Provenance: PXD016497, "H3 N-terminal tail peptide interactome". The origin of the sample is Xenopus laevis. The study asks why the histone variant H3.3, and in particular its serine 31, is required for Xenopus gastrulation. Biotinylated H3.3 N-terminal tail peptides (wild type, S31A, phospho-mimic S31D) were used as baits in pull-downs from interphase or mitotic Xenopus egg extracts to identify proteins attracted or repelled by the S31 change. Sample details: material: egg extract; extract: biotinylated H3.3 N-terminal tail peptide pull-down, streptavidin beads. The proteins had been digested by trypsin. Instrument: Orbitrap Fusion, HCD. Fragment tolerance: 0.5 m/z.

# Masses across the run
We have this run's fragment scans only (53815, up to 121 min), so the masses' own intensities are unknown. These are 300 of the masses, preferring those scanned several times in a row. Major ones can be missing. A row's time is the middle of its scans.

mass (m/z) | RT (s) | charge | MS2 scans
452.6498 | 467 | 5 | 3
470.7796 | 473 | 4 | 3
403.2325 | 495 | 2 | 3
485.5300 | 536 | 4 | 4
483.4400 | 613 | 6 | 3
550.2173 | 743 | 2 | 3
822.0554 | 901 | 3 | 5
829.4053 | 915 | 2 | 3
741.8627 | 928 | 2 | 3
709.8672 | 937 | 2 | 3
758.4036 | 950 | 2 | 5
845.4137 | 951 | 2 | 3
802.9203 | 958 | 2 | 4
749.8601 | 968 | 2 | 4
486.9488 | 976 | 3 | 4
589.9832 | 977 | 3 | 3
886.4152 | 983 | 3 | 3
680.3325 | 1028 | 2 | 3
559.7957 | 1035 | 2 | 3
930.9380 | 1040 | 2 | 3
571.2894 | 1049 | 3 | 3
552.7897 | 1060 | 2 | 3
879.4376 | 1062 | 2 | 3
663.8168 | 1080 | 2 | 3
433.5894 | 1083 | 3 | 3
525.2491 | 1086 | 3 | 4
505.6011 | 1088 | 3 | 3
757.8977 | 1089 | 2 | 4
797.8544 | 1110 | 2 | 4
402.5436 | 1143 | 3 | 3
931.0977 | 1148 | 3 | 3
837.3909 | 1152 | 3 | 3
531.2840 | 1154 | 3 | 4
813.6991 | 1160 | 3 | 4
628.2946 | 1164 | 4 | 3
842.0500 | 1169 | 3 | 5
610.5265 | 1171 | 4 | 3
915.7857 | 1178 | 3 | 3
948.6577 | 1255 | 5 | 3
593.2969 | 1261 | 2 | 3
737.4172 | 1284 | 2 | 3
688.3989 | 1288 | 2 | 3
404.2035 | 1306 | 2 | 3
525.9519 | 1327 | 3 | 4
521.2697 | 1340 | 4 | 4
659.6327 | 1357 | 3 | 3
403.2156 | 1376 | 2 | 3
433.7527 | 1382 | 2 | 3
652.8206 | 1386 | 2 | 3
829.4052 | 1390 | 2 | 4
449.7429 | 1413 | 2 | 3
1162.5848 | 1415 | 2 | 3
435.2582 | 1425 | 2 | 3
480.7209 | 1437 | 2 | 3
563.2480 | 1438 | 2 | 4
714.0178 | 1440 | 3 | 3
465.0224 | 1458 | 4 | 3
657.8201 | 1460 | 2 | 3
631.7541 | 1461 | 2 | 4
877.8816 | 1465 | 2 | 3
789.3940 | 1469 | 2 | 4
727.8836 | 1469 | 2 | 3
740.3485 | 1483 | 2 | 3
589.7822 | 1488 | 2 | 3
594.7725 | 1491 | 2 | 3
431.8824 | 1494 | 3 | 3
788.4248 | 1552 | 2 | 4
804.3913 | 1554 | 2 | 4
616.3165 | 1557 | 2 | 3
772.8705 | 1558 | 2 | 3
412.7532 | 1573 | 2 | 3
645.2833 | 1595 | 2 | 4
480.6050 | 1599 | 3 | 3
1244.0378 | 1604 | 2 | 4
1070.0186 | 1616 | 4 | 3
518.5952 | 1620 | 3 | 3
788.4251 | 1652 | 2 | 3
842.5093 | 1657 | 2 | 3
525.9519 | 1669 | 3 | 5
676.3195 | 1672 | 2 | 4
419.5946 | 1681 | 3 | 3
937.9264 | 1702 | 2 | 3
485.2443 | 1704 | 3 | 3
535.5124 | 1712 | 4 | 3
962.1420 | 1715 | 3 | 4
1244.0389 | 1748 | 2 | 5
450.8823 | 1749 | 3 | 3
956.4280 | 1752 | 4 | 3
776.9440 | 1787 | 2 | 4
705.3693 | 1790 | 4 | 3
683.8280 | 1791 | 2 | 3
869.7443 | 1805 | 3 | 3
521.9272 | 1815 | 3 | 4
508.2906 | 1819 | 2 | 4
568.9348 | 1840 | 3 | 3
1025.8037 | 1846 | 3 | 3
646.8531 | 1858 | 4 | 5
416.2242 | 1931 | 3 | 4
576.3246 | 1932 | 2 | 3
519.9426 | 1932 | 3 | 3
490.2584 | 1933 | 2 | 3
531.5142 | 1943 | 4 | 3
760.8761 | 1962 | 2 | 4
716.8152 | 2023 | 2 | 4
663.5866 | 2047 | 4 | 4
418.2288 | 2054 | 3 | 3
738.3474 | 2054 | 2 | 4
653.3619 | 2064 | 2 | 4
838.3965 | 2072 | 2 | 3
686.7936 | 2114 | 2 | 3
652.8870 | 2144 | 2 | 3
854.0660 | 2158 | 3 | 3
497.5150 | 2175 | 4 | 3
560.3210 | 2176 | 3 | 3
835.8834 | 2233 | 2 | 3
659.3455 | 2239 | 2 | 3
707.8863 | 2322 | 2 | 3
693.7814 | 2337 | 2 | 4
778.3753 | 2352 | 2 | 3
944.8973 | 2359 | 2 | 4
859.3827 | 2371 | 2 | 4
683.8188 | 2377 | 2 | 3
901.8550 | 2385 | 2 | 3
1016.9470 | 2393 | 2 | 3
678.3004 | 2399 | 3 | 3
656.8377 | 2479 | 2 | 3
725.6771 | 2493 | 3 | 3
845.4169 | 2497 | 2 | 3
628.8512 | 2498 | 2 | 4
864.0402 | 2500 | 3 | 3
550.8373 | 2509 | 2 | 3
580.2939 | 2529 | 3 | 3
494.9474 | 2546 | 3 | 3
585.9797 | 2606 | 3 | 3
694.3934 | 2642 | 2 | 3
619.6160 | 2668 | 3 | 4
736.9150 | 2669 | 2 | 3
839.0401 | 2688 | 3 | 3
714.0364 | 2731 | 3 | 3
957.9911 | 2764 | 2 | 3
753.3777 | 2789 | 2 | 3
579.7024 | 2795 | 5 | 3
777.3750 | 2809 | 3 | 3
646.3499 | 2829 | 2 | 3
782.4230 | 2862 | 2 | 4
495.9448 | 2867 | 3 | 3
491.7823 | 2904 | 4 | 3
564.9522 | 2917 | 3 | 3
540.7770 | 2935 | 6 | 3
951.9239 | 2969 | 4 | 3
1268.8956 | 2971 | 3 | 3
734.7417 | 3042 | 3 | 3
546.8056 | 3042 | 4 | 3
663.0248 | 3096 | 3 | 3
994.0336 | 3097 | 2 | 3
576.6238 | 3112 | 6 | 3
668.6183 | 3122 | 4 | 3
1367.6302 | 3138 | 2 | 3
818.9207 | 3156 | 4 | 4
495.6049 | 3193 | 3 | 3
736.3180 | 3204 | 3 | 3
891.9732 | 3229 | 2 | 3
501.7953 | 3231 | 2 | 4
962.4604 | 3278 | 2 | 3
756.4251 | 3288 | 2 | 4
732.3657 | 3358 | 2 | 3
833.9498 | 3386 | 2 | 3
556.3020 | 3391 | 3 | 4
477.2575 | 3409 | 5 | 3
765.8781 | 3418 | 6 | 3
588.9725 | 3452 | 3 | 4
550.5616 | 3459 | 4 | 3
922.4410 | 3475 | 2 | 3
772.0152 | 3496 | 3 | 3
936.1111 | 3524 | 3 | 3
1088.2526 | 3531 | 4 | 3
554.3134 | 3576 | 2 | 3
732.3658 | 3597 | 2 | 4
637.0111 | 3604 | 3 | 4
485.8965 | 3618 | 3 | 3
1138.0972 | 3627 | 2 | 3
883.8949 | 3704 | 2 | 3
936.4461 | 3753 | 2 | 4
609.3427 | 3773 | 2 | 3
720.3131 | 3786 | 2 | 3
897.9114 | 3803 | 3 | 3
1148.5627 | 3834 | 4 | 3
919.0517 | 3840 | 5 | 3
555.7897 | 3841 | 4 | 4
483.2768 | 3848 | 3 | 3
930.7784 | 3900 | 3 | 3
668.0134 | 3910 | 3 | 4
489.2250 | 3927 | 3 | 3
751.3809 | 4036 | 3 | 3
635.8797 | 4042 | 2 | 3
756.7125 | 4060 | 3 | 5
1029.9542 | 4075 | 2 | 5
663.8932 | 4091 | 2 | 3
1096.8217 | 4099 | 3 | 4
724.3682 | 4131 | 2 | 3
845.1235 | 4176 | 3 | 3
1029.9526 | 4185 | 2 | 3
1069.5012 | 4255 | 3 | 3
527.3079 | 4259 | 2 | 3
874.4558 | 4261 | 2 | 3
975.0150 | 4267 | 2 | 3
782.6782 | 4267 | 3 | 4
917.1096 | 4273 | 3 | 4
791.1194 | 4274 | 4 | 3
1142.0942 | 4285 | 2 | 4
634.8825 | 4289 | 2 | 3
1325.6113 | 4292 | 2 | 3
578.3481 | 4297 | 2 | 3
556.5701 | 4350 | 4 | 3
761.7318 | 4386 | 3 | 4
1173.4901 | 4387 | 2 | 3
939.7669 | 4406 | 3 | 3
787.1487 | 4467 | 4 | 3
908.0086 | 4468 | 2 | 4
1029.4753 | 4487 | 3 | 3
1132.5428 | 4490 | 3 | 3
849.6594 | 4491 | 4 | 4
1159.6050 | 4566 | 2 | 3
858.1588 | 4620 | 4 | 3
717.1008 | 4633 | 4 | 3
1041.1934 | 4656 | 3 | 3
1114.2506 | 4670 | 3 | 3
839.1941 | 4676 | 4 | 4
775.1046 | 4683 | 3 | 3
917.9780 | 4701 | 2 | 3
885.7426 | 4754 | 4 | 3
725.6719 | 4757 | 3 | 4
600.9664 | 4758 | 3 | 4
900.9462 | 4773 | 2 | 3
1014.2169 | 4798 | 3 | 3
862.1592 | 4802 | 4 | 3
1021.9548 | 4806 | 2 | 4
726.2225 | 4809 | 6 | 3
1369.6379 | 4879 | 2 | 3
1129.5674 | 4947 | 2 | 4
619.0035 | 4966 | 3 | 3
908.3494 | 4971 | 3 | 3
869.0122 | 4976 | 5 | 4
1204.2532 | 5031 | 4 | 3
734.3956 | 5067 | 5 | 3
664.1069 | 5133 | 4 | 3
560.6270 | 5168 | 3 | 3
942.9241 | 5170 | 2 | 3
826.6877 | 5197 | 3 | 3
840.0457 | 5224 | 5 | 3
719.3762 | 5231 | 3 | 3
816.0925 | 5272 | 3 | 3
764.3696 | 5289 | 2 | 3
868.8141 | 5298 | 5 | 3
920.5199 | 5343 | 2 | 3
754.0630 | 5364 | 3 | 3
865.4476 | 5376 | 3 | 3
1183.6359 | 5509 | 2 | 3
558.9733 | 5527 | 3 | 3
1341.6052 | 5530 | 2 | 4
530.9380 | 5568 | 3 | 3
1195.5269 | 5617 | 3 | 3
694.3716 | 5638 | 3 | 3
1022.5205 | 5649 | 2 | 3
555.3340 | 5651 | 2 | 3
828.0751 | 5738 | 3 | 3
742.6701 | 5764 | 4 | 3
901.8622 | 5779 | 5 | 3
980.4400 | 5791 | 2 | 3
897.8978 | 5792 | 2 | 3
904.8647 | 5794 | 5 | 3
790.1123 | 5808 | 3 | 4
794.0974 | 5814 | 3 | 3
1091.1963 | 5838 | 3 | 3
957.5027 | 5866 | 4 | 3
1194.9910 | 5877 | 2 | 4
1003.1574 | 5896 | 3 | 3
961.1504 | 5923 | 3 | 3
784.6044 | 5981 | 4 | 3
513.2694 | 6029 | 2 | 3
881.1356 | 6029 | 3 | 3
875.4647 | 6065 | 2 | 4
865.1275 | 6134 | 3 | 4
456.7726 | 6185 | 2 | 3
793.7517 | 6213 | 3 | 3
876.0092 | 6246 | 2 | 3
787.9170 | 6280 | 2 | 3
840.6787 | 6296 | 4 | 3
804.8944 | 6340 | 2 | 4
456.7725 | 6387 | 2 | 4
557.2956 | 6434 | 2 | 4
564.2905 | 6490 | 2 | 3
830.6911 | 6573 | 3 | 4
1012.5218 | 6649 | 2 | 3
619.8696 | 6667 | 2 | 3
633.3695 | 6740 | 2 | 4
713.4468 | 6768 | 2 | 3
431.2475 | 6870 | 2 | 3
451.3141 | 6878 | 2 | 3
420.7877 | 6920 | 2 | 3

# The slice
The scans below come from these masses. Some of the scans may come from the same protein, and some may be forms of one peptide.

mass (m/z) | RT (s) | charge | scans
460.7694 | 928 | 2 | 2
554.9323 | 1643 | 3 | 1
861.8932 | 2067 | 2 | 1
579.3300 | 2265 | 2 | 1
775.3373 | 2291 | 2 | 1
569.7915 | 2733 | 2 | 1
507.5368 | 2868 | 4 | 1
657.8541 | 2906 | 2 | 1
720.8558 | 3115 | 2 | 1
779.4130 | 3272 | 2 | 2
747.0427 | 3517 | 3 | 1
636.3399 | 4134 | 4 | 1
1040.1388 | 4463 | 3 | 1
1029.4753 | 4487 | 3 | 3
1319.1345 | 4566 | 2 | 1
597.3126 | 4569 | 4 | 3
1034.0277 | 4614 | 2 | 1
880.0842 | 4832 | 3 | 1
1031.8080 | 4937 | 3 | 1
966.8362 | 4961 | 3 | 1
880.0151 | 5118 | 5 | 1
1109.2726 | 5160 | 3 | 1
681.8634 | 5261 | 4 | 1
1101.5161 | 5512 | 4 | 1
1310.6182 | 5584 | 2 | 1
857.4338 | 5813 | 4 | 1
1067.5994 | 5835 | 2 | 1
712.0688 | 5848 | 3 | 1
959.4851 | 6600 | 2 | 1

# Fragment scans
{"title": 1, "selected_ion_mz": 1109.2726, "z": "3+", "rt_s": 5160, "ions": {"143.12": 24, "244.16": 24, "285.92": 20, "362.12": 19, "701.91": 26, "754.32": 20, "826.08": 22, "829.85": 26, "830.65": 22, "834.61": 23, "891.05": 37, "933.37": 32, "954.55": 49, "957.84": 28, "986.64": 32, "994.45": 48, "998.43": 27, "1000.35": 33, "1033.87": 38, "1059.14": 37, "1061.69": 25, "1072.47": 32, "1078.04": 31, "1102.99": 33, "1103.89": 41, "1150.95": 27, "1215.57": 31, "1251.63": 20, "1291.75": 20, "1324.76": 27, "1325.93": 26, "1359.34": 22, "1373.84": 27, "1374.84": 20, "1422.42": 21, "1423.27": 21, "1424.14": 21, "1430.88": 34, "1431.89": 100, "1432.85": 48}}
Top candidate: no reliable match

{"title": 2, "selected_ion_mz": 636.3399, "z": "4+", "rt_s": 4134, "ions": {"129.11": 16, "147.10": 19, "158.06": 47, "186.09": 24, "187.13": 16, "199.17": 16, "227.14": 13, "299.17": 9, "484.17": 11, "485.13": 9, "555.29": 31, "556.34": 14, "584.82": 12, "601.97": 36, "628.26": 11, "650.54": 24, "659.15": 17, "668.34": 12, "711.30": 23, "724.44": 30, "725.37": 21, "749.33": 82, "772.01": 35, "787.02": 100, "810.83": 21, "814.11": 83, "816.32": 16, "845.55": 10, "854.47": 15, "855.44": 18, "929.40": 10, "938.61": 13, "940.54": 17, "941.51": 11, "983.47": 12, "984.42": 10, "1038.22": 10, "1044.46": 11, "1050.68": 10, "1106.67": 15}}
Top candidate: RVVEALGEELFMEAHKEILNSK
How sure: 0.90
Identified fragments: 147.10 -> y1 | 584.82 -> y10(2+) | 650.54 -> y11(2+) | 484.17 -> b4 | 555.29 -> b5 | 668.34 -> b6 | 854.47 -> b8 | 983.47 -> b9 | 129.11 -> a1 or y1-18 | 556.34 -> b5+i | 984.42 -> b9+i

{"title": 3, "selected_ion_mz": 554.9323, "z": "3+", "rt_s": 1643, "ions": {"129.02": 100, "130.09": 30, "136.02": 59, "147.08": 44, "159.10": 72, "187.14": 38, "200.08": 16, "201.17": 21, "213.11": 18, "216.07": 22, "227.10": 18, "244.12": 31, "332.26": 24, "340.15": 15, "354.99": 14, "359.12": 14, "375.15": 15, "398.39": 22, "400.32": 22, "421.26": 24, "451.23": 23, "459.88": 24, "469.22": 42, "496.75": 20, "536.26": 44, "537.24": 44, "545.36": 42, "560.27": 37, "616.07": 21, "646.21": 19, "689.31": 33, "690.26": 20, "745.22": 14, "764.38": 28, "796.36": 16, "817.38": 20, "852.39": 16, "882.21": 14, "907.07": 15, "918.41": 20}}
Top candidate: SVTNEDVTQEDLGGAK
How sure: 0.99
Identified fragments: 147.08 -> y1 | 332.26 -> y4 | 560.27 -> y6 | 689.31 -> y7 | 817.38 -> y8 | 918.41 -> y9 | 459.88 -> y9(2+) | 187.14 -> b2 | 646.21 -> b6 | 745.22 -> b7 | 129.02 -> y1-18 | 200.08 -> y2-18 | 201.17 -> y2-17 | 400.32 -> y8-18(2+) | 159.10 -> a2 | 690.26 -> y7+i

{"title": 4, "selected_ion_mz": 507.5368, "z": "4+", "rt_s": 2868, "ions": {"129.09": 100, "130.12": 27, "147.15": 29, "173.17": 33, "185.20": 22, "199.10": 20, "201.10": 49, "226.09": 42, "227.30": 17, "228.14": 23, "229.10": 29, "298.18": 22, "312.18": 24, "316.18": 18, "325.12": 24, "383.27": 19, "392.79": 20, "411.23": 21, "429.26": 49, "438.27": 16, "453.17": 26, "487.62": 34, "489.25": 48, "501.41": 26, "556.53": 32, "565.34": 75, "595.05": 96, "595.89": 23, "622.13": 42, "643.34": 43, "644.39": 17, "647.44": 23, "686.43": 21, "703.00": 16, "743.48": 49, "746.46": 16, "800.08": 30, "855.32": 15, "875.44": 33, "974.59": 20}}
Top candidate: VESIINEIQNRIQTNKK
How sure: 0.99
Identified fragments: 147.15 -> y1 | 501.41 -> y8(2+) | 565.34 -> y9(2+) | 622.13 -> y10(2+) | 686.43 -> y11(2+) | 743.48 -> y12(2+) | 800.08 -> y13(2+) | 643.34 -> y16(3+) | 229.10 -> b2 | 316.18 -> b3 | 429.26 -> b4 | 129.09 -> y1-18 | 298.18 -> b3-18 | 411.23 -> b4-18 | 201.10 -> a2

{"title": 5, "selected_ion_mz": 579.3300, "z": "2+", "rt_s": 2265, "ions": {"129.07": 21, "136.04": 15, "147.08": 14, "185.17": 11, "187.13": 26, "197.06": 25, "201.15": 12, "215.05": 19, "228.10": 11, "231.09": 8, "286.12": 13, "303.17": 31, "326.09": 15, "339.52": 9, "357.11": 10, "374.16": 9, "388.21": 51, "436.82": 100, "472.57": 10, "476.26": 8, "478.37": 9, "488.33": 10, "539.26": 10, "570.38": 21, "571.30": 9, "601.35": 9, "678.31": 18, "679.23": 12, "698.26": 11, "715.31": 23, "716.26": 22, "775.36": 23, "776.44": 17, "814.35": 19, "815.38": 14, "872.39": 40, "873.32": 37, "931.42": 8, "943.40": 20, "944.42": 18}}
Top candidate: LTEVNLNNIK
How sure: 0.99
Identified fragments: 147.08 -> y1 | 374.16 -> y3 | 488.33 -> y4 | 601.35 -> y5 | 715.31 -> y6 | 814.35 -> y7 | 943.40 -> y8 | 215.05 -> b2 | 129.07 -> y1-18 | 357.11 -> y3-17 | 698.26 -> y6-17 | 197.06 -> b2-18 | 326.09 -> b3-18 | 539.26 -> b5-18 | 187.13 -> a2 | 570.38 -> precursor-18(2+)

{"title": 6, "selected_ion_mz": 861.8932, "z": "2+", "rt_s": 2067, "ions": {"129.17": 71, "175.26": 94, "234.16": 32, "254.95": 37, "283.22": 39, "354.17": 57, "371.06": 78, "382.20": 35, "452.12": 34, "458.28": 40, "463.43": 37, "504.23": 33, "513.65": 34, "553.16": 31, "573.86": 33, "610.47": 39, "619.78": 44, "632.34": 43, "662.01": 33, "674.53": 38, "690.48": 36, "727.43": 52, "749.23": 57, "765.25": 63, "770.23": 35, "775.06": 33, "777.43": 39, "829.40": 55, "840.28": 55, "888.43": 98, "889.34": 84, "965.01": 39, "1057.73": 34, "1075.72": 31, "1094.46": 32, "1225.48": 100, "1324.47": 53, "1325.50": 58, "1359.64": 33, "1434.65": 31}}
Top candidate: AGGNVVMEEACASQAASK
How sure: 0.99
Identified fragments: 234.16 -> y2 | 504.23 -> y5 | 662.01 -> y7 | 765.25 -> y8 | 1094.46 -> y11 | 1225.48 -> y12 | 1324.47 -> y13 | 129.17 -> b2

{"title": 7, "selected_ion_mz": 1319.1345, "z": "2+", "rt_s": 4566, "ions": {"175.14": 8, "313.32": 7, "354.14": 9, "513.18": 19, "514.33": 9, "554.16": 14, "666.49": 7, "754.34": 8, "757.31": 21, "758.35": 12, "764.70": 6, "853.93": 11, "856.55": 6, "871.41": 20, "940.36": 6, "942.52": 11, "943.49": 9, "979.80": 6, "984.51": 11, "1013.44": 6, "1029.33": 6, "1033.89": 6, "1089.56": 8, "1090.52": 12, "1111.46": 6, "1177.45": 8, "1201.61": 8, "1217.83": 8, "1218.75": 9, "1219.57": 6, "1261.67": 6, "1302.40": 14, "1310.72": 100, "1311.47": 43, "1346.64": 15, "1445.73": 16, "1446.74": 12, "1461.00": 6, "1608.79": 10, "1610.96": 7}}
Top candidate: QNQAEAEEEYVEKFANPFPAAVR
How sure: 0.99
Identified fragments: 175.14 -> y1 | 513.18 -> y5 | 757.31 -> y7 | 871.41 -> y8 | 942.52 -> y9 | 1089.56 -> y10 | 1346.64 -> y12 | 1445.73 -> y13 | 1608.79 -> y14 | 1033.89 -> y18(2+) | 1029.33 -> b9 | 1111.46 -> b19(2+) | 354.14 -> b3-17 | 554.16 -> b5-17 | 754.34 -> b7-17 | 514.33 -> y5+i | 758.35 -> y7+i | 1446.74 -> y13+i

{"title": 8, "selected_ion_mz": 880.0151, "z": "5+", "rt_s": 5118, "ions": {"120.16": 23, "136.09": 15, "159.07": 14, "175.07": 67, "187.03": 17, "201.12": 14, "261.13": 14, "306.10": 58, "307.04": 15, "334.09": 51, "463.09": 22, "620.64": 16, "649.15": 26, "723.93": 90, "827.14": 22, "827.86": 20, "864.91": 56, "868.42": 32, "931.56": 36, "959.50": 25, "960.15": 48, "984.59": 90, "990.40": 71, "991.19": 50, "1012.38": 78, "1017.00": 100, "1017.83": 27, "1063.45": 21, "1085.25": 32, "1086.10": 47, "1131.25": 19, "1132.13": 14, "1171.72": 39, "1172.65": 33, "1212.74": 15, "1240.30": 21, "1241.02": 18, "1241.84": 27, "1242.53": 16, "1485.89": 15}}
Top candidate: FWEVISDEHGIDPTGAYHGDSDLQLERINVYYNEATGGK
How sure: 0.90
Identified fragments: 261.13 -> y3 | 1171.72 -> y21(2+) | 1240.30 -> y22(2+) | 827.14 -> y22(3+) | 990.40 -> y27(3+) | 1131.25 -> y31(3+) | 334.09 -> b2 | 463.09 -> b3 | 959.50 -> b17(2+) | 1241.02 -> b32(3+) | 187.03 -> y2-17 | 306.10 -> a2 | 1085.25 -> y30(3+) or y19(2+) | 120.16 -> imm(F) | 136.09 -> imm(Y) | 159.07 -> imm(W)

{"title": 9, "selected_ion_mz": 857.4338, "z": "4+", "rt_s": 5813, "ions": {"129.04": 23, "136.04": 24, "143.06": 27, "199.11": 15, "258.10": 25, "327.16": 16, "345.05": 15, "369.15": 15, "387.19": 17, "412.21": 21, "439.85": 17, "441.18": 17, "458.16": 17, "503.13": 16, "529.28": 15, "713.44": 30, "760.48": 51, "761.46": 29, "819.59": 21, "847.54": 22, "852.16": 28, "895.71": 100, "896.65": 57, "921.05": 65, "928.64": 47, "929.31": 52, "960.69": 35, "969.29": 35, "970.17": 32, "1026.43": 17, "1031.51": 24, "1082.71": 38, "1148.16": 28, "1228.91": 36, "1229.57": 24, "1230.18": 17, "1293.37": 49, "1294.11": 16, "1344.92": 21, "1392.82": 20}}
Top candidate: AADSLADPTEYENLFPGLKEAYAAEPFLKQK
How sure: 0.99
Identified fragments: 760.48 -> y6 | 960.69 -> y8 | 1031.51 -> y9 | 895.71 -> y16(2+) | 969.29 -> y17(2+) | 1082.71 -> y19(2+) | 1228.91 -> y21(2+) | 1293.37 -> y22(2+) | 928.64 -> y24(3+) | 143.06 -> b2 | 258.10 -> b3 | 345.05 -> b4 | 458.16 -> b5 | 529.28 -> b6 | 327.16 -> b4-18 | 441.18 -> b5-17 | 129.04 -> y1-18 or y2-18(2+) | 819.59 -> b15(2+) or y21(3+) | 136.04 -> imm(Y) | 761.46 -> y6+i

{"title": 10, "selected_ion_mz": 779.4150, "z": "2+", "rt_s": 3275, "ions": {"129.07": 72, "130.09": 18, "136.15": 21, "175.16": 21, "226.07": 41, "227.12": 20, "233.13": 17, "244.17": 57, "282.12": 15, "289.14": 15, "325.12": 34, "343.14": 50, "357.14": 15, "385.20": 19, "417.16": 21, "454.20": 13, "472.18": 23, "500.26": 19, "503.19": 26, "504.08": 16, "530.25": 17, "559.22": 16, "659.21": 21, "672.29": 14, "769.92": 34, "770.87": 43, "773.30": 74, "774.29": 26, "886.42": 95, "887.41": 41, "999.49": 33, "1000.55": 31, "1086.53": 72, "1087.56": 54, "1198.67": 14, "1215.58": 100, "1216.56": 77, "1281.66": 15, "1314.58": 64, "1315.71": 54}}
Top candidate: DKVESIINEIQNR
How sure: 0.99
Identified fragments: 175.16 -> y1 | 289.14 -> y2 | 417.16 -> y3 | 530.25 -> y4 | 659.21 -> y5 | 773.30 -> y6 | 886.42 -> y7 | 999.49 -> y8 | 500.26 -> y8(2+) | 1086.53 -> y9 | 1215.58 -> y10 | 1314.58 -> y11 | 244.17 -> b2 | 343.14 -> b3 | 472.18 -> b4 | 559.22 -> b5 | 672.29 -> b6 | 226.07 -> b2-18 | 325.12 -> b3-18 | 454.20 -> b4-18 | 774.29 -> y6+i | 887.41 -> y7+i | 1087.56 -> y9+i | 1216.56 -> y10+i | 1315.71 -> y11+i

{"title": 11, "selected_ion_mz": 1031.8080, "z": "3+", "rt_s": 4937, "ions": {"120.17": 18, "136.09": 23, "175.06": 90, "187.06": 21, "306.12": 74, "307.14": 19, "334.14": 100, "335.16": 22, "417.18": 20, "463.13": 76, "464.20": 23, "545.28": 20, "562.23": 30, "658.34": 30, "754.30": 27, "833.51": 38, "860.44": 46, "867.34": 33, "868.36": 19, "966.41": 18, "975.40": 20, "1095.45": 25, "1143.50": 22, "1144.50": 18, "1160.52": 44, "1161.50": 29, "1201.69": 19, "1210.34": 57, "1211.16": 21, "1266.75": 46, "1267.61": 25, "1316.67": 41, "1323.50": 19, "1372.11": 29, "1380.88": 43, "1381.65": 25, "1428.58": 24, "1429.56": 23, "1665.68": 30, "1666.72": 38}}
Top candidate: FWEVISDEHGIDPTGSYQGDSDLQLER
How sure: 0.99
Identified fragments: 175.06 -> y1 | 417.18 -> y3 | 545.28 -> y4 | 658.34 -> y5 | 860.44 -> y7 | 975.40 -> y8 | 1160.52 -> y10 | 1323.50 -> y11 | 1665.68 -> y15 | 833.51 -> y15(2+) | 1210.34 -> y22(2+) | 1266.75 -> y23(2+) | 1380.88 -> y25(2+) | 334.14 -> b2 | 463.13 -> b3 | 562.23 -> b4 | 1143.50 -> b9 | 1428.58 -> b12 | 754.30 -> b13-18(2+) | 306.12 -> a2 | 1372.11 -> y25-17(2+) or y25-18(2+) | 136.09 -> imm(Y) | 464.20 -> b3+i | 1144.50 -> b9+i | 1161.50 -> y10+i | 1429.56 -> b12+i | 1666.72 -> y15+i

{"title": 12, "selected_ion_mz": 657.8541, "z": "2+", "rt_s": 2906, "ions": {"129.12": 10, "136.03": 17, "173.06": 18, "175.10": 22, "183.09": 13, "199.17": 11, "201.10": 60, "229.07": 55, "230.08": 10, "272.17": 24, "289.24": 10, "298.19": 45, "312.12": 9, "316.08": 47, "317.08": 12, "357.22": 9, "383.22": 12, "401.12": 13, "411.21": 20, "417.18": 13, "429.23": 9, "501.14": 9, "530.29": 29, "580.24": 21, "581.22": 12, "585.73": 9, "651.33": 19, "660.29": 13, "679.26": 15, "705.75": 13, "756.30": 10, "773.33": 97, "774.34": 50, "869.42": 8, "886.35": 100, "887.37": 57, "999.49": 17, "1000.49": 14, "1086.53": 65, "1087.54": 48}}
Compared with scan 10, the neutral mass is about 243.12 Da lighter. Shared peaks include that scan's y1, y2, y3, y4, y6, y7, y8 and y9. Shifted by that mass: scan 10's b4 to 229.07 (b2 here), b5 to 316.08 (b3 here), b6 to 429.23 (b4 here).
Top candidate: VESIINEIQNR
How sure: 0.99
Identified fragments: 175.10 -> y1 | 289.24 -> y2 | 417.18 -> y3 | 530.29 -> y4 | 773.33 -> y6 | 886.35 -> y7 | 999.49 -> y8 | 1086.53 -> y9 | 229.07 -> b2 | 316.08 -> b3 | 429.23 -> b4 | 272.17 -> y2-17 | 756.30 -> y6-17 | 869.42 -> y7-17 | 298.19 -> b3-18 | 411.21 -> b4-18 | 201.10 -> a2 | 401.12 -> a4 | 774.34 -> y6+i | 887.37 -> y7+i | 1000.49 -> y8+i | 1087.54 -> y9+i

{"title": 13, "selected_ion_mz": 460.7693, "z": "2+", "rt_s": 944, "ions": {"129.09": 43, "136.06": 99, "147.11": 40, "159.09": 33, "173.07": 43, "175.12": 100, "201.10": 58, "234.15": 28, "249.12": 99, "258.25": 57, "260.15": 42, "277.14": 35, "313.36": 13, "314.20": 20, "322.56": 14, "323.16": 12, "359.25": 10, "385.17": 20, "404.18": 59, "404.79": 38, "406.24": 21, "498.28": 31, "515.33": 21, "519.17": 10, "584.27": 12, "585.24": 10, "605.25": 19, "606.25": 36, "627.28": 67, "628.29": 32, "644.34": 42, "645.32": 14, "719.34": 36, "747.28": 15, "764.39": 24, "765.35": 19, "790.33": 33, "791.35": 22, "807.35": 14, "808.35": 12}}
Top candidate: LYKNVQR
How sure: 0.70
Identified fragments: 175.12 -> y1 | 644.34 -> y5 | 322.56 -> y5(2+) | 807.35 -> y6 | 404.18 -> y6(2+) | 277.14 -> b2 | 519.17 -> b4 | 385.17 -> y3-17 | 249.12 -> a2 | 136.06 -> imm(Y) | 645.32 -> y5+i

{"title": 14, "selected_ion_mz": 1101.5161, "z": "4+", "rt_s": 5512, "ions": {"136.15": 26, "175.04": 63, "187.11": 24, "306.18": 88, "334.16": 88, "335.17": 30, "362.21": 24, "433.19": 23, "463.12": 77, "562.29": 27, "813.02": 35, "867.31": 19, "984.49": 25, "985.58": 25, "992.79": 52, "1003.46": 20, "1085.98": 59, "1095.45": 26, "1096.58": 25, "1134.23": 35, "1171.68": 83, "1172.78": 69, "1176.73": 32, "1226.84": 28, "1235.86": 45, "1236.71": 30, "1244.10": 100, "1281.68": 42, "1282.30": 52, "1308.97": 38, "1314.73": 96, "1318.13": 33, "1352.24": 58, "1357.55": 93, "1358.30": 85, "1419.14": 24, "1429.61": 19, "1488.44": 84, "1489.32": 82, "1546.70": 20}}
Compared with scan 11, this peptide measures about 1309.63 Da heavier. Shared peaks include scan 11's b2 and b3. Shifted by that mass, divided by the ion's charge: scan 11's y15(2+) to 1488.44 (y27(2+) here).
Top candidate: FWEVISDEHGIDPTGSYQGDSDLQLERINVYYNEATGGK
How sure: 0.90
Identified fragments: 362.21 -> y4 | 433.19 -> y5 | 1085.98 -> y19(2+) | 1171.68 -> y21(2+) | 1235.86 -> y22(2+) | 1488.44 -> y27(2+) | 992.79 -> y27(3+) | 1314.73 -> y36(3+) | 1357.55 -> y37(3+) | 334.16 -> b2 | 463.12 -> b3 | 187.11 -> y2-17 | 985.58 -> y9-17 | 1226.84 -> y22-18(2+) | 306.18 -> a2 | 562.29 -> y6 or b4 | 984.49 -> y9-18 or y17(2+) | 1281.68 -> y35(3+) or b33(3+) | 136.15 -> imm(Y)

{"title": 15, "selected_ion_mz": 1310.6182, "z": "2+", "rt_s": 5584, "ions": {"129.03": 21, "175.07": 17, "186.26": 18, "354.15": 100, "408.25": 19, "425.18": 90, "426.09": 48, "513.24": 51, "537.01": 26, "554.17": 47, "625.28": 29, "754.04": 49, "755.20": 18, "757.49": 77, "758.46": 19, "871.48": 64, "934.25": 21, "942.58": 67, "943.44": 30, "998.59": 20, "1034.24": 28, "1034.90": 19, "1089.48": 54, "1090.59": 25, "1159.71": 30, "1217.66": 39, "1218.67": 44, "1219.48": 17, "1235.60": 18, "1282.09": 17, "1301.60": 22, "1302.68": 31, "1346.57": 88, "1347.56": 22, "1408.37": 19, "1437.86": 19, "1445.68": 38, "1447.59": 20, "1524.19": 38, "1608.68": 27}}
Compared with scan 7, this peptide measures about 17.03 Da lighter. Recurring here: that scan's y7, y8, y9, y10, y12, y13, y14 and y18(2+).
Top candidate: (-17.03)-QNQAEAEEEYVEKFANPFPAAVR
How sure: 0.99
Identified fragments: 175.07 -> y1 | 513.24 -> y5 | 757.49 -> y7 | 871.48 -> y8 | 942.58 -> y9 | 1089.48 -> y10 | 1217.66 -> y11 | 1346.57 -> y12 | 1445.68 -> y13 | 1608.68 -> y14 | 934.25 -> y16(2+) | 998.59 -> y17(2+) | 1034.24 -> y18(2+) | 354.15 -> b3 | 425.18 -> b4 | 554.17 -> b5 | 625.28 -> b6 | 754.04 -> b7 | 408.25 -> b4-17 | 537.01 -> b5-17 | 1301.60 -> precursor-18(2+) | 755.20 -> b7+i | 758.46 -> y7+i | 943.44 -> y9+i | 1090.59 -> y10+i | 1347.56 -> y12+i

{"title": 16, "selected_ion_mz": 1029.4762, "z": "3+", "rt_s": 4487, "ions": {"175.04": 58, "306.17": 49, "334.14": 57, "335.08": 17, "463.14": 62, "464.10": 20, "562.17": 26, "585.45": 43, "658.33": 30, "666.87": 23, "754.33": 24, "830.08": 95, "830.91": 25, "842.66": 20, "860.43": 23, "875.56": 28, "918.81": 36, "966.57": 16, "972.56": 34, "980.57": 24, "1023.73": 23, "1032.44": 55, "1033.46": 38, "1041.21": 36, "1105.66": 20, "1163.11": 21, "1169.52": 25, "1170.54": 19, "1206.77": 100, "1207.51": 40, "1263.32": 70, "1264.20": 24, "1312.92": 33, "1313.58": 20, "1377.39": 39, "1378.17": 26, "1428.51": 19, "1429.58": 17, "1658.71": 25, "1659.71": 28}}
Compared with scan 8, the neutral mass is about 1309.63 Da lighter. Shared peaks include scan 8's b2 and b3. Shifted by that mass, divided by the ion's charge: scan 8's y22(2+) to 585.45 (y10(2+) here).
Top candidate: FWEVISDEHGIDPTGAYHGDSDLQLER
How sure: 0.99
Identified fragments: 175.04 -> y1 | 658.33 -> y5 | 860.43 -> y7 | 1032.44 -> y9 | 1169.52 -> y10 | 585.45 -> y10(2+) | 666.87 -> y11(2+) | 1658.71 -> y15 | 830.08 -> y15(2+) | 972.56 -> y18(2+) | 1041.21 -> y19(2+) | 1105.66 -> y20(2+) | 1163.11 -> y21(2+) | 1206.77 -> y22(2+) | 1263.32 -> y23(2+) | 1312.92 -> y24(2+) | 875.56 -> y24(3+) | 1377.39 -> y25(2+) | 918.81 -> y25(3+) | 980.57 -> y26(3+) | 334.14 -> b2 | 463.14 -> b3 | 562.17 -> b4 | 1313.58 -> b11 | 1428.51 -> b12 | 754.33 -> b13-18(2+) | 306.17 -> a2 | 842.66 -> b15(2+) or y23(3+) | 1023.73 -> precursor-18(3+) | 464.10 -> b3+i | 1033.46 -> y9+i | 1170.54 -> y10+i | 1429.58 -> b12+i | 1659.71 -> y15+i

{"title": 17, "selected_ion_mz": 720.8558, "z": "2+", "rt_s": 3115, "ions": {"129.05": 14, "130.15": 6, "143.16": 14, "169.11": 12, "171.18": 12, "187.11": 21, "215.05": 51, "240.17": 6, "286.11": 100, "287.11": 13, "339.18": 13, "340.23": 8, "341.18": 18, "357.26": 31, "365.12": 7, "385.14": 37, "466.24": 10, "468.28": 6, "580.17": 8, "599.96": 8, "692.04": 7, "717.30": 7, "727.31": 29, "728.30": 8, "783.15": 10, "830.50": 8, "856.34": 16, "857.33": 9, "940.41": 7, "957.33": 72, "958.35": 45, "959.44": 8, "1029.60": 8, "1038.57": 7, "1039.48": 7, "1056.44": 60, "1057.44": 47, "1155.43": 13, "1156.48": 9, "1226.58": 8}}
Top candidate: VDAVVTEFNTSMK
How sure: 0.99
Identified fragments: 365.12 -> y3 | 580.17 -> y5 | 727.31 -> y6 | 856.34 -> y7 | 957.33 -> y8 | 1056.44 -> y9 | 1155.43 -> y10 | 1226.58 -> y11 | 215.05 -> b2 | 286.11 -> b3 | 385.14 -> b4 | 129.05 -> y1-18 | 940.41 -> y8-17 | 1038.57 -> y9-18 | 187.11 -> a2 | 357.26 -> a4 | 466.24 -> y4 or b5-18 | 728.30 -> y6+i | 857.33 -> y7+i | 958.35 -> y8+i | 1057.44 -> y9+i | 1156.48 -> y10+i

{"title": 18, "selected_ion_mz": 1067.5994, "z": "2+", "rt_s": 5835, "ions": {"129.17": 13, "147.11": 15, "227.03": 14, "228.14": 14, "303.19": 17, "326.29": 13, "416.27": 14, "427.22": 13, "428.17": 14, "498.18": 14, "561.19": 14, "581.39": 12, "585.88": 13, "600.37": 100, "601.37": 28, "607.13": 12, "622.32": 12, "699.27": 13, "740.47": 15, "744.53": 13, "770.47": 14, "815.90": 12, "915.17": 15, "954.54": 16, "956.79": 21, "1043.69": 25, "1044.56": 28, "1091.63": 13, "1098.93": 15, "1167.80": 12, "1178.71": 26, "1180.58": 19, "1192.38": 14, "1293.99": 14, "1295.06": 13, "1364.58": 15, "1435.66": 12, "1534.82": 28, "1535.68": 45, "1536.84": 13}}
Top candidate: LLVTAEDVLHSWAVPSLGVK
How sure: 0.99
Identified fragments: 147.11 -> y1 | 303.19 -> y3 | 416.27 -> y4 | 600.37 -> y6 | 699.27 -> y7 | 770.47 -> y8 | 956.79 -> y9 | 1043.69 -> y10 | 1180.58 -> y11 | 227.03 -> b2 | 326.29 -> b3 | 427.22 -> b4 | 498.18 -> b5 | 954.54 -> b9 | 1091.63 -> b10 | 1178.71 -> b11 | 1364.58 -> b12 | 1435.66 -> b13 | 1534.82 -> b14 | 129.17 -> y1-18 | 228.14 -> y2-18 | 601.37 -> y6+i

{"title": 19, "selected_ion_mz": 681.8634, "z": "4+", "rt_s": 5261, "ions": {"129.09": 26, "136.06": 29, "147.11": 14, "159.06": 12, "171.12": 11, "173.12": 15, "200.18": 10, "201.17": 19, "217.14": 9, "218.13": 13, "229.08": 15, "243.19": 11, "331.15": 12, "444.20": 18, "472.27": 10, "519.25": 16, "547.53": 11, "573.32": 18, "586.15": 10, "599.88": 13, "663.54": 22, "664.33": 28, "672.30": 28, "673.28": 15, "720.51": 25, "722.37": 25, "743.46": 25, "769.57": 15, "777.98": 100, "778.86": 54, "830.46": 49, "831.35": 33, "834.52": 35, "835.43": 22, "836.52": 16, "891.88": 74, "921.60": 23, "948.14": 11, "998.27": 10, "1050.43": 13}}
Top candidate: IGYFSQHHIDQLDLNISAVELLAK
How sure: 0.99
Identified fragments: 147.11 -> y1 | 218.13 -> y2 | 331.15 -> y3 | 444.20 -> y4 | 573.32 -> y5 | 672.30 -> y6 | 743.46 -> y7 | 830.46 -> y8 | 472.27 -> y9(2+) | 171.12 -> b2 | 599.88 -> b10(2+) | 720.51 -> b12(2+) | 777.98 -> b13(2+) | 834.52 -> b14(2+) | 891.88 -> b15(2+) | 948.14 -> b16(2+) | 129.09 -> y1-18 | 200.18 -> y2-18 | 201.17 -> y2-17 | 136.06 -> imm(Y) | 673.28 -> y6+i | 831.35 -> y8+i

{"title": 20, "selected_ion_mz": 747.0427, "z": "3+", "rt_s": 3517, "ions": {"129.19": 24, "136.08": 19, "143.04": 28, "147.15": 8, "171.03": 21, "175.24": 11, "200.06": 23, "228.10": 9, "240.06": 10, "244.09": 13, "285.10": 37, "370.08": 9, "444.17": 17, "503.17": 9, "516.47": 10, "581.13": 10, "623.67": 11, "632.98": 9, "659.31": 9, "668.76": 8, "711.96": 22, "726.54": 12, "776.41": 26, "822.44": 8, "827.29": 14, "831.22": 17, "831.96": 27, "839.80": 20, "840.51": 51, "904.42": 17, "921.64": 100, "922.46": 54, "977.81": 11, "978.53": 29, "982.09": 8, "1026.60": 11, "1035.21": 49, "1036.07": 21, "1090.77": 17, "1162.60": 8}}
Top candidate: AVNLYQQSASVFENEDRLR
How sure: 0.99
Identified fragments: 444.17 -> y3 | 632.98 -> y10(2+) | 668.76 -> y11(2+) | 711.96 -> y12(2+) | 839.80 -> y14(2+) | 921.64 -> y15(2+) | 977.81 -> y16(2+) | 1035.21 -> y17(2+) | 171.03 -> b2 | 285.10 -> b3 | 904.42 -> b8 | 659.31 -> y11-18(2+) | 831.96 -> b15-18(2+) | 143.04 -> a2 | 136.08 -> imm(Y)

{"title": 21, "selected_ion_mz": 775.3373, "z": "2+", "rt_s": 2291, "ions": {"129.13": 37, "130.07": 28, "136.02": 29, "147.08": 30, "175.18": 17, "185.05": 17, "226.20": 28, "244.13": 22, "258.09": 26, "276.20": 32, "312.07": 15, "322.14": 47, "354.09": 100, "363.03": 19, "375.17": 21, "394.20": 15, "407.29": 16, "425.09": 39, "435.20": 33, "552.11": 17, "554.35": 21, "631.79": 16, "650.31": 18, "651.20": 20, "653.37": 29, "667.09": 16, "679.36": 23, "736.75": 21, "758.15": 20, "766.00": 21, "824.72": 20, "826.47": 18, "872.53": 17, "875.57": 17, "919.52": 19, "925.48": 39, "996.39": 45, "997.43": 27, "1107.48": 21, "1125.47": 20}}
Compared with scan 15, the neutral mass is about 1070.56 Da lighter. The peaks in common include scan 15's b3 and b4. Moved by the same mass: scan 15's y11 to 147.08 (y1 here), y12 to 276.20 (y2 here), y13 to 375.17 (y3 here).
Top candidate: (-17.03)-QNQAEAEEEYVEK
How sure: 0.99
Identified fragments: 147.08 -> y1 | 276.20 -> y2 | 375.17 -> y3 | 667.09 -> y5 | 925.48 -> y7 | 996.39 -> y8 | 1125.47 -> y9 | 226.20 -> b2 | 354.09 -> b3 | 425.09 -> b4 | 129.13 -> y1-18 | 258.09 -> y2-18 | 650.31 -> y5-17 | 1107.48 -> y9-18 | 407.29 -> b4-18 | 554.35 -> b5 or y9-18(2+) | 136.02 -> imm(Y) | 997.43 -> y8+i

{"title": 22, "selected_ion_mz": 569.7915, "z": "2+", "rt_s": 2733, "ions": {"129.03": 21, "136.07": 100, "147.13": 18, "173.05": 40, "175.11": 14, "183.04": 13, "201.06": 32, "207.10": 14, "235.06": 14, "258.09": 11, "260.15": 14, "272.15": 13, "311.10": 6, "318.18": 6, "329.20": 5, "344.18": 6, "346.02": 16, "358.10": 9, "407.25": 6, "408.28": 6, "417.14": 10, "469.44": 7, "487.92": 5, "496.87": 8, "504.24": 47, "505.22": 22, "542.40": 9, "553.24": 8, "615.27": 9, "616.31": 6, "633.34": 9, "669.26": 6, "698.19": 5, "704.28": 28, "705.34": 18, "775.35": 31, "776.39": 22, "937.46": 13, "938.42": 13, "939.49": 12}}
Top candidate: EAYAAEPFLK
How sure: 0.99
Identified fragments: 147.13 -> y1 | 260.15 -> y2 | 407.25 -> y3 | 504.24 -> y4 | 633.34 -> y5 | 704.28 -> y6 | 775.35 -> y7 | 938.42 -> y8 | 201.06 -> b2 | 129.03 -> y1-18 | 615.27 -> y5-18 | 183.04 -> b2-18 | 346.02 -> b3-18 | 417.14 -> b4-18 | 173.05 -> a2 | 136.07 -> imm(Y)

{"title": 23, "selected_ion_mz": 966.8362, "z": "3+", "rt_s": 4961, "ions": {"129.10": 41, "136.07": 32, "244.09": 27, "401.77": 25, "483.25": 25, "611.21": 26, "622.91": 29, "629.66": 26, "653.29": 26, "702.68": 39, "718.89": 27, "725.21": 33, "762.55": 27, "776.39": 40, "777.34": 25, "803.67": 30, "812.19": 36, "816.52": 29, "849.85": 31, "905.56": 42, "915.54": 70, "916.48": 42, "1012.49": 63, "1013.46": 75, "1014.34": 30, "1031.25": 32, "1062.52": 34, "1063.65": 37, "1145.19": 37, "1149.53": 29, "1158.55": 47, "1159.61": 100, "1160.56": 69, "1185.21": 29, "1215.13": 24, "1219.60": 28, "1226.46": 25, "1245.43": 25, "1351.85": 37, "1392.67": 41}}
Top candidate: INGRLVYVFSQDFTVFGGSLSGAHAQK
How sure: 0.90
Identified fragments: 483.25 -> y4 | 611.21 -> y6 | 1012.49 -> y11 | 1159.61 -> y12 | 629.66 -> y13(2+) | 653.29 -> b6 | 816.52 -> b7 | 915.54 -> b8 | 1062.52 -> b9 | 1149.53 -> b10 | 1392.67 -> b12 | 129.10 -> y1-18 | 136.07 -> imm(Y) | 916.48 -> b8+i | 1160.56 -> y12+i

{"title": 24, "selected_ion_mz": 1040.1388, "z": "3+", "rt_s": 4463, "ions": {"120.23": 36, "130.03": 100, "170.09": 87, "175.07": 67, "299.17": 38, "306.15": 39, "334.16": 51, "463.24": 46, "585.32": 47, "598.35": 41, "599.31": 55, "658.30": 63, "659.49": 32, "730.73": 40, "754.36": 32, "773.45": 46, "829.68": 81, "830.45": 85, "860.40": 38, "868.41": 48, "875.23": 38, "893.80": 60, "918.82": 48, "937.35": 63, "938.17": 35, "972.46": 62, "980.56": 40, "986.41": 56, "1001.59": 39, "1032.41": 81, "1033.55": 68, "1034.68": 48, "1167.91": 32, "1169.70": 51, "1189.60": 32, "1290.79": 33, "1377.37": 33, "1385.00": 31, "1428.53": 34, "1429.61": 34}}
Top candidate: no peptide assigned

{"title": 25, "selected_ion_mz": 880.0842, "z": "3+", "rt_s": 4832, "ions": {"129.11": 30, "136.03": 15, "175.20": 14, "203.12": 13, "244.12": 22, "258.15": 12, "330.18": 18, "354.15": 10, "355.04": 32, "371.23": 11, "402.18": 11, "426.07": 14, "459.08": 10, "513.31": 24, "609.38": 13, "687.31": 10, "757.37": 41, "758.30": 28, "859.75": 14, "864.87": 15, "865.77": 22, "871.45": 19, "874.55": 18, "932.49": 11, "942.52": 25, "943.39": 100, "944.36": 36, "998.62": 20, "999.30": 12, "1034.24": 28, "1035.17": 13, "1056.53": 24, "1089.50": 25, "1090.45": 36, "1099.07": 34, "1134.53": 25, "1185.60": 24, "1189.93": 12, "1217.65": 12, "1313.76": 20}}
Compared with scan 7, this peptide measures about 0.98 Da heavier. Shared peaks include that scan's y1, y5, y7, y8, y9, y10 and y18(2+).
Top candidate: QN(+0.98)QAEAEEEYVEKFANPFPAAVR
How sure: 0.75
Other candidates: Q(+0.98)NQAEAEEEYVEKFANPFPAAVR - 0.10; QNQ(+0.98)AEAEEEYVEKFANPFPAAVR - 0.05
The fragments leave the site open.
Identified fragments (best match): 175.20 -> y1 | 513.31 -> y5 | 757.37 -> y7 | 871.45 -> y8 | 942.52 -> y9 | 1089.50 -> y10 | 1217.65 -> y11 | 609.38 -> y11(2+) | 998.62 -> y17(2+) | 1034.24 -> y18(2+) | 1134.53 -> y20(2+) | 244.12 -> b2 | 354.15 -> b3-18 | 355.04 -> b3-17 | 426.07 -> b4-17 | 932.49 -> b16-18(2+) | 136.03 -> imm(Y)

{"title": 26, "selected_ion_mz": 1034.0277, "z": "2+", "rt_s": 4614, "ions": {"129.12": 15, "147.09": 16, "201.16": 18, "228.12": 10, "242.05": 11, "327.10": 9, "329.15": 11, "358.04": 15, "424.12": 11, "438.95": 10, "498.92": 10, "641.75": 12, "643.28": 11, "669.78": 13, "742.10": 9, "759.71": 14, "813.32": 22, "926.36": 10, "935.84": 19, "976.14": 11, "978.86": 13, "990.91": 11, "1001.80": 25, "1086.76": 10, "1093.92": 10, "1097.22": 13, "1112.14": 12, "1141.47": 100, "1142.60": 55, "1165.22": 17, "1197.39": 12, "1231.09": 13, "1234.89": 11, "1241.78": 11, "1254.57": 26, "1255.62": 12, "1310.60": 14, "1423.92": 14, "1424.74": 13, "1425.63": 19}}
Top candidate: LQGEGSAGLIPSPELQEWR
How sure: 0.60
Identified fragments: 1141.47 -> y9 | 1254.57 -> y10 | 1424.74 -> y12 | 242.05 -> b2 | 643.28 -> b7 | 813.32 -> b9 | 926.36 -> b10 | 1142.60 -> y9+i | 1255.62 -> y10+i

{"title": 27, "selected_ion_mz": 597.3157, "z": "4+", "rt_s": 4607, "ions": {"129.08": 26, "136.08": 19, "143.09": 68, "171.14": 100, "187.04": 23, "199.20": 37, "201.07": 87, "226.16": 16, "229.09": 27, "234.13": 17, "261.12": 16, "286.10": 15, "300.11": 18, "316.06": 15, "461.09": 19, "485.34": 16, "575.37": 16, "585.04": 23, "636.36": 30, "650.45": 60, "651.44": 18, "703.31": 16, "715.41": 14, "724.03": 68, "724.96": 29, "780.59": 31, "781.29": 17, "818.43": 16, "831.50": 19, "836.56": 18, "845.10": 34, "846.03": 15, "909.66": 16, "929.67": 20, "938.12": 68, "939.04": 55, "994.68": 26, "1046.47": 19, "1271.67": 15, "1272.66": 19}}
Top candidate: VVEALGEELFMEAHKEILNSK
How sure: 0.99
Identified fragments: 234.13 -> y2 | 461.09 -> y4 | 703.31 -> y6 | 831.50 -> y7 | 585.04 -> y10(2+) | 650.45 -> y11(2+) | 724.03 -> y12(2+) | 780.59 -> y13(2+) | 845.10 -> y14(2+) | 909.66 -> y15(2+) | 938.12 -> y16(2+) | 994.68 -> y17(2+) | 199.20 -> b2 | 129.08 -> y1-18 | 171.14 -> a2 | 300.11 -> a3

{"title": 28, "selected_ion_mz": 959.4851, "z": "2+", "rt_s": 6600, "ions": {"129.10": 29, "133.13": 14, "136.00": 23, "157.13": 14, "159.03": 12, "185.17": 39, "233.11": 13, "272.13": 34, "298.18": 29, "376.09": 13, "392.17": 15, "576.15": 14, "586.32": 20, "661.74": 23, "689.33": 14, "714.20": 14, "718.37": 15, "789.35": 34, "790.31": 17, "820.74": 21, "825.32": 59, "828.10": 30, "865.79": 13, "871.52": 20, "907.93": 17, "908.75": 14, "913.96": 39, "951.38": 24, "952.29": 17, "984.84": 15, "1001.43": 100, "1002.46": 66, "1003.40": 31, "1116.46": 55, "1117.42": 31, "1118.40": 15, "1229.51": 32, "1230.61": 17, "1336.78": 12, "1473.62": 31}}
Top candidate: LALFDEIDPDAGLFEPR
How sure: 0.99
Identified fragments: 272.13 -> y2 | 718.37 -> y6 | 789.35 -> y7 | 1001.43 -> y9 | 1116.46 -> y10 | 1229.51 -> y11 | 1473.62 -> y13 | 185.17 -> b2 | 298.18 -> b3 | 689.33 -> b6 | 157.13 -> a2 or y1-18 | 951.38 -> precursor-17(2+) | 790.31 -> y7+i | 1002.46 -> y9+i | 1117.42 -> y10+i | 1230.61 -> y11+i

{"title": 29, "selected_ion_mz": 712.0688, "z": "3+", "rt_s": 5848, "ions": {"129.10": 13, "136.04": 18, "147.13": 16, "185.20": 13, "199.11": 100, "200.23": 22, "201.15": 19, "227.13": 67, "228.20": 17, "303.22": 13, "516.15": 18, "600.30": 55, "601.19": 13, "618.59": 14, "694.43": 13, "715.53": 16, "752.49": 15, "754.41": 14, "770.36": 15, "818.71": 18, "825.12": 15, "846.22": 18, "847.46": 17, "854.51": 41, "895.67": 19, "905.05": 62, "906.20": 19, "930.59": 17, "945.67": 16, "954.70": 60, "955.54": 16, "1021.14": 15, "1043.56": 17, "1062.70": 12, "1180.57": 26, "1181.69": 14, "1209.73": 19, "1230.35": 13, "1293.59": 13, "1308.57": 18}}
Same neutral mass as scan 18, in a different charge state and at about the same time. The peaks in common include scan 18's b2, y1, y3, y6, y8, y10 and y11.
Top candidate: LLVTAEDVLHSWAVPSLGVK
How sure: 0.99
Identified fragments: 147.13 -> y1 | 303.22 -> y3 | 600.30 -> y6 | 770.36 -> y8 | 1043.56 -> y10 | 1180.57 -> y11 | 1293.59 -> y12 | 754.41 -> y14(2+) | 818.71 -> y15(2+) | 854.51 -> y16(2+) | 905.05 -> y17(2+) | 954.70 -> y18(2+) | 227.13 -> b2 | 129.10 -> y1-18 | 752.49 -> y8-18 | 199.11 -> a2 | 601.19 -> y6+i | 1181.69 -> y11+i

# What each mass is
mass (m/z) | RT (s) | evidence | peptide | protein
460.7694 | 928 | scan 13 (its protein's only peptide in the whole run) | LYKNVQR (uncertain) | Tubulin--tyrosine ligase-like protein 5 (A0A974C7U5), if the peptide is right (rests on one peptide)
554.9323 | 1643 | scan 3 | SVTNEDVTQEDLGGAK | pccb.L
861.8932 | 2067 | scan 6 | AGGNVVMEEACASQAASK | ATP-binding cassette sub-family F member 3 (Q7ZX02)
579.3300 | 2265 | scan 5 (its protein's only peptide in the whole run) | LTEVNLNNIK | Tropomodulin 2 (A0A974DCJ1) (rests on one peptide)
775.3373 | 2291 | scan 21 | (-17.03)-QNQAEAEEEYVEK | pccb.L
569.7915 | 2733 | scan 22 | EAYAAEPFLK | copb2.S
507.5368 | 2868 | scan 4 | VESIINEIQNRIQTNKK | tktl2.L
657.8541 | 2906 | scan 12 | VESIINEIQNR | tktl2.L
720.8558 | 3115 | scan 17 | VDAVVTEFNTSMK | gstt1.L
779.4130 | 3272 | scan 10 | DKVESIINEIQNR | tktl2.L
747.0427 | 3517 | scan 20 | AVNLYQQSASVFENEDRLR | napg.L
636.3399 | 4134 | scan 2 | RVVEALGEELFMEAHKEILNSK | gstt1.L
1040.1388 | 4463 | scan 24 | unknown | -
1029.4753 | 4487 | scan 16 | FWEVISDEHGIDPTGAYHGDSDLQLER | tubb4
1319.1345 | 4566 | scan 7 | QNQAEAEEEYVEKFANPFPAAVR | pccb.L
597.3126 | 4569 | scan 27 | VVEALGEELFMEAHKEILNSK | gstt1.L
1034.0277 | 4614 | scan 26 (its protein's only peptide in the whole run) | LQGEGSAGLIPSPELQEWR (uncertain) | mpp1.L, if the peptide is right (rests on one peptide)
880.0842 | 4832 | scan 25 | QN(+0.98)QAEAEEEYVEKFANPFPAAVR (site uncertain) | pccb.L
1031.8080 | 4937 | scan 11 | FWEVISDEHGIDPTGSYQGDSDLQLER | a variant or close relative of tubb4
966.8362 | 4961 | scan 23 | INGRLVYVFSQDFTVFGGSLSGAHAQK | pccb.L
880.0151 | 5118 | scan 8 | FWEVISDEHGIDPTGAYHGDSDLQLERINVYYNEATGGK | tubb4
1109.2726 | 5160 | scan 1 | unknown | -
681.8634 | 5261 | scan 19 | IGYFSQHHIDQLDLNISAVELLAK | ATP-binding cassette sub-family F member 3 (Q7ZX02)
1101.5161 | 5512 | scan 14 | FWEVISDEHGIDPTGSYQGDSDLQLERINVYYNEATGGK | a variant or close relative of tubb4
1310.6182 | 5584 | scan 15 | (-17.03)-QNQAEAEEEYVEKFANPFPAAVR | pccb.L
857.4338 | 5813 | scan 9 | AADSLADPTEYENLFPGLKEAYAAEPFLKQK | copb2.S
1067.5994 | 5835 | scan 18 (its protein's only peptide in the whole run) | LLVTAEDVLHSWAVPSLGVK | mt-co2 (rests on one peptide)
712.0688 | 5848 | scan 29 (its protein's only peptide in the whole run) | LLVTAEDVLHSWAVPSLGVK | mt-co2 (rests on one peptide)
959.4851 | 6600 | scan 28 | LALFDEIDPDAGLFEPR | LOC443656 protein (Q6GNJ0)

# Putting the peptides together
- Scans 2, 17 and 27: 3 peptides of glutathione transferase (gstt1.L, Q6INS0). These scans cover residues 134-146 and 198-219 of its 242 residues.
- Scans 3, 7, 15, 21, 23 and 25: 4 peptides of Propionyl-CoA carboxylase beta chain, mitochondrial (pccb.L, Q6P7H8). These scans cover residues 116-142, 235-250 and 479-501 of its 541 residues.
- Scans 4, 10 and 12: 3 peptides of transketolase (tktl2.L, Q9I8J7). These scans cover residues 268-286 of its 625 residues.
- Scans 6 and 19: 2 peptides of ATP-binding cassette sub-family F member 3 (LOC398565, Q7ZX02). These scans cover residues 150-167 and 562-585 of its 714 residues.
- Scans 8, 11, 14 and 16: 4 peptides of Tubulin beta-4 chain (tubb4, P30883) or of its close relatives.
- Scans 9 and 22: 2 peptides of Coatomer subunit beta' (copb2.S, Q7ZTR0). These scans cover residues 784-814 of its 915 residues.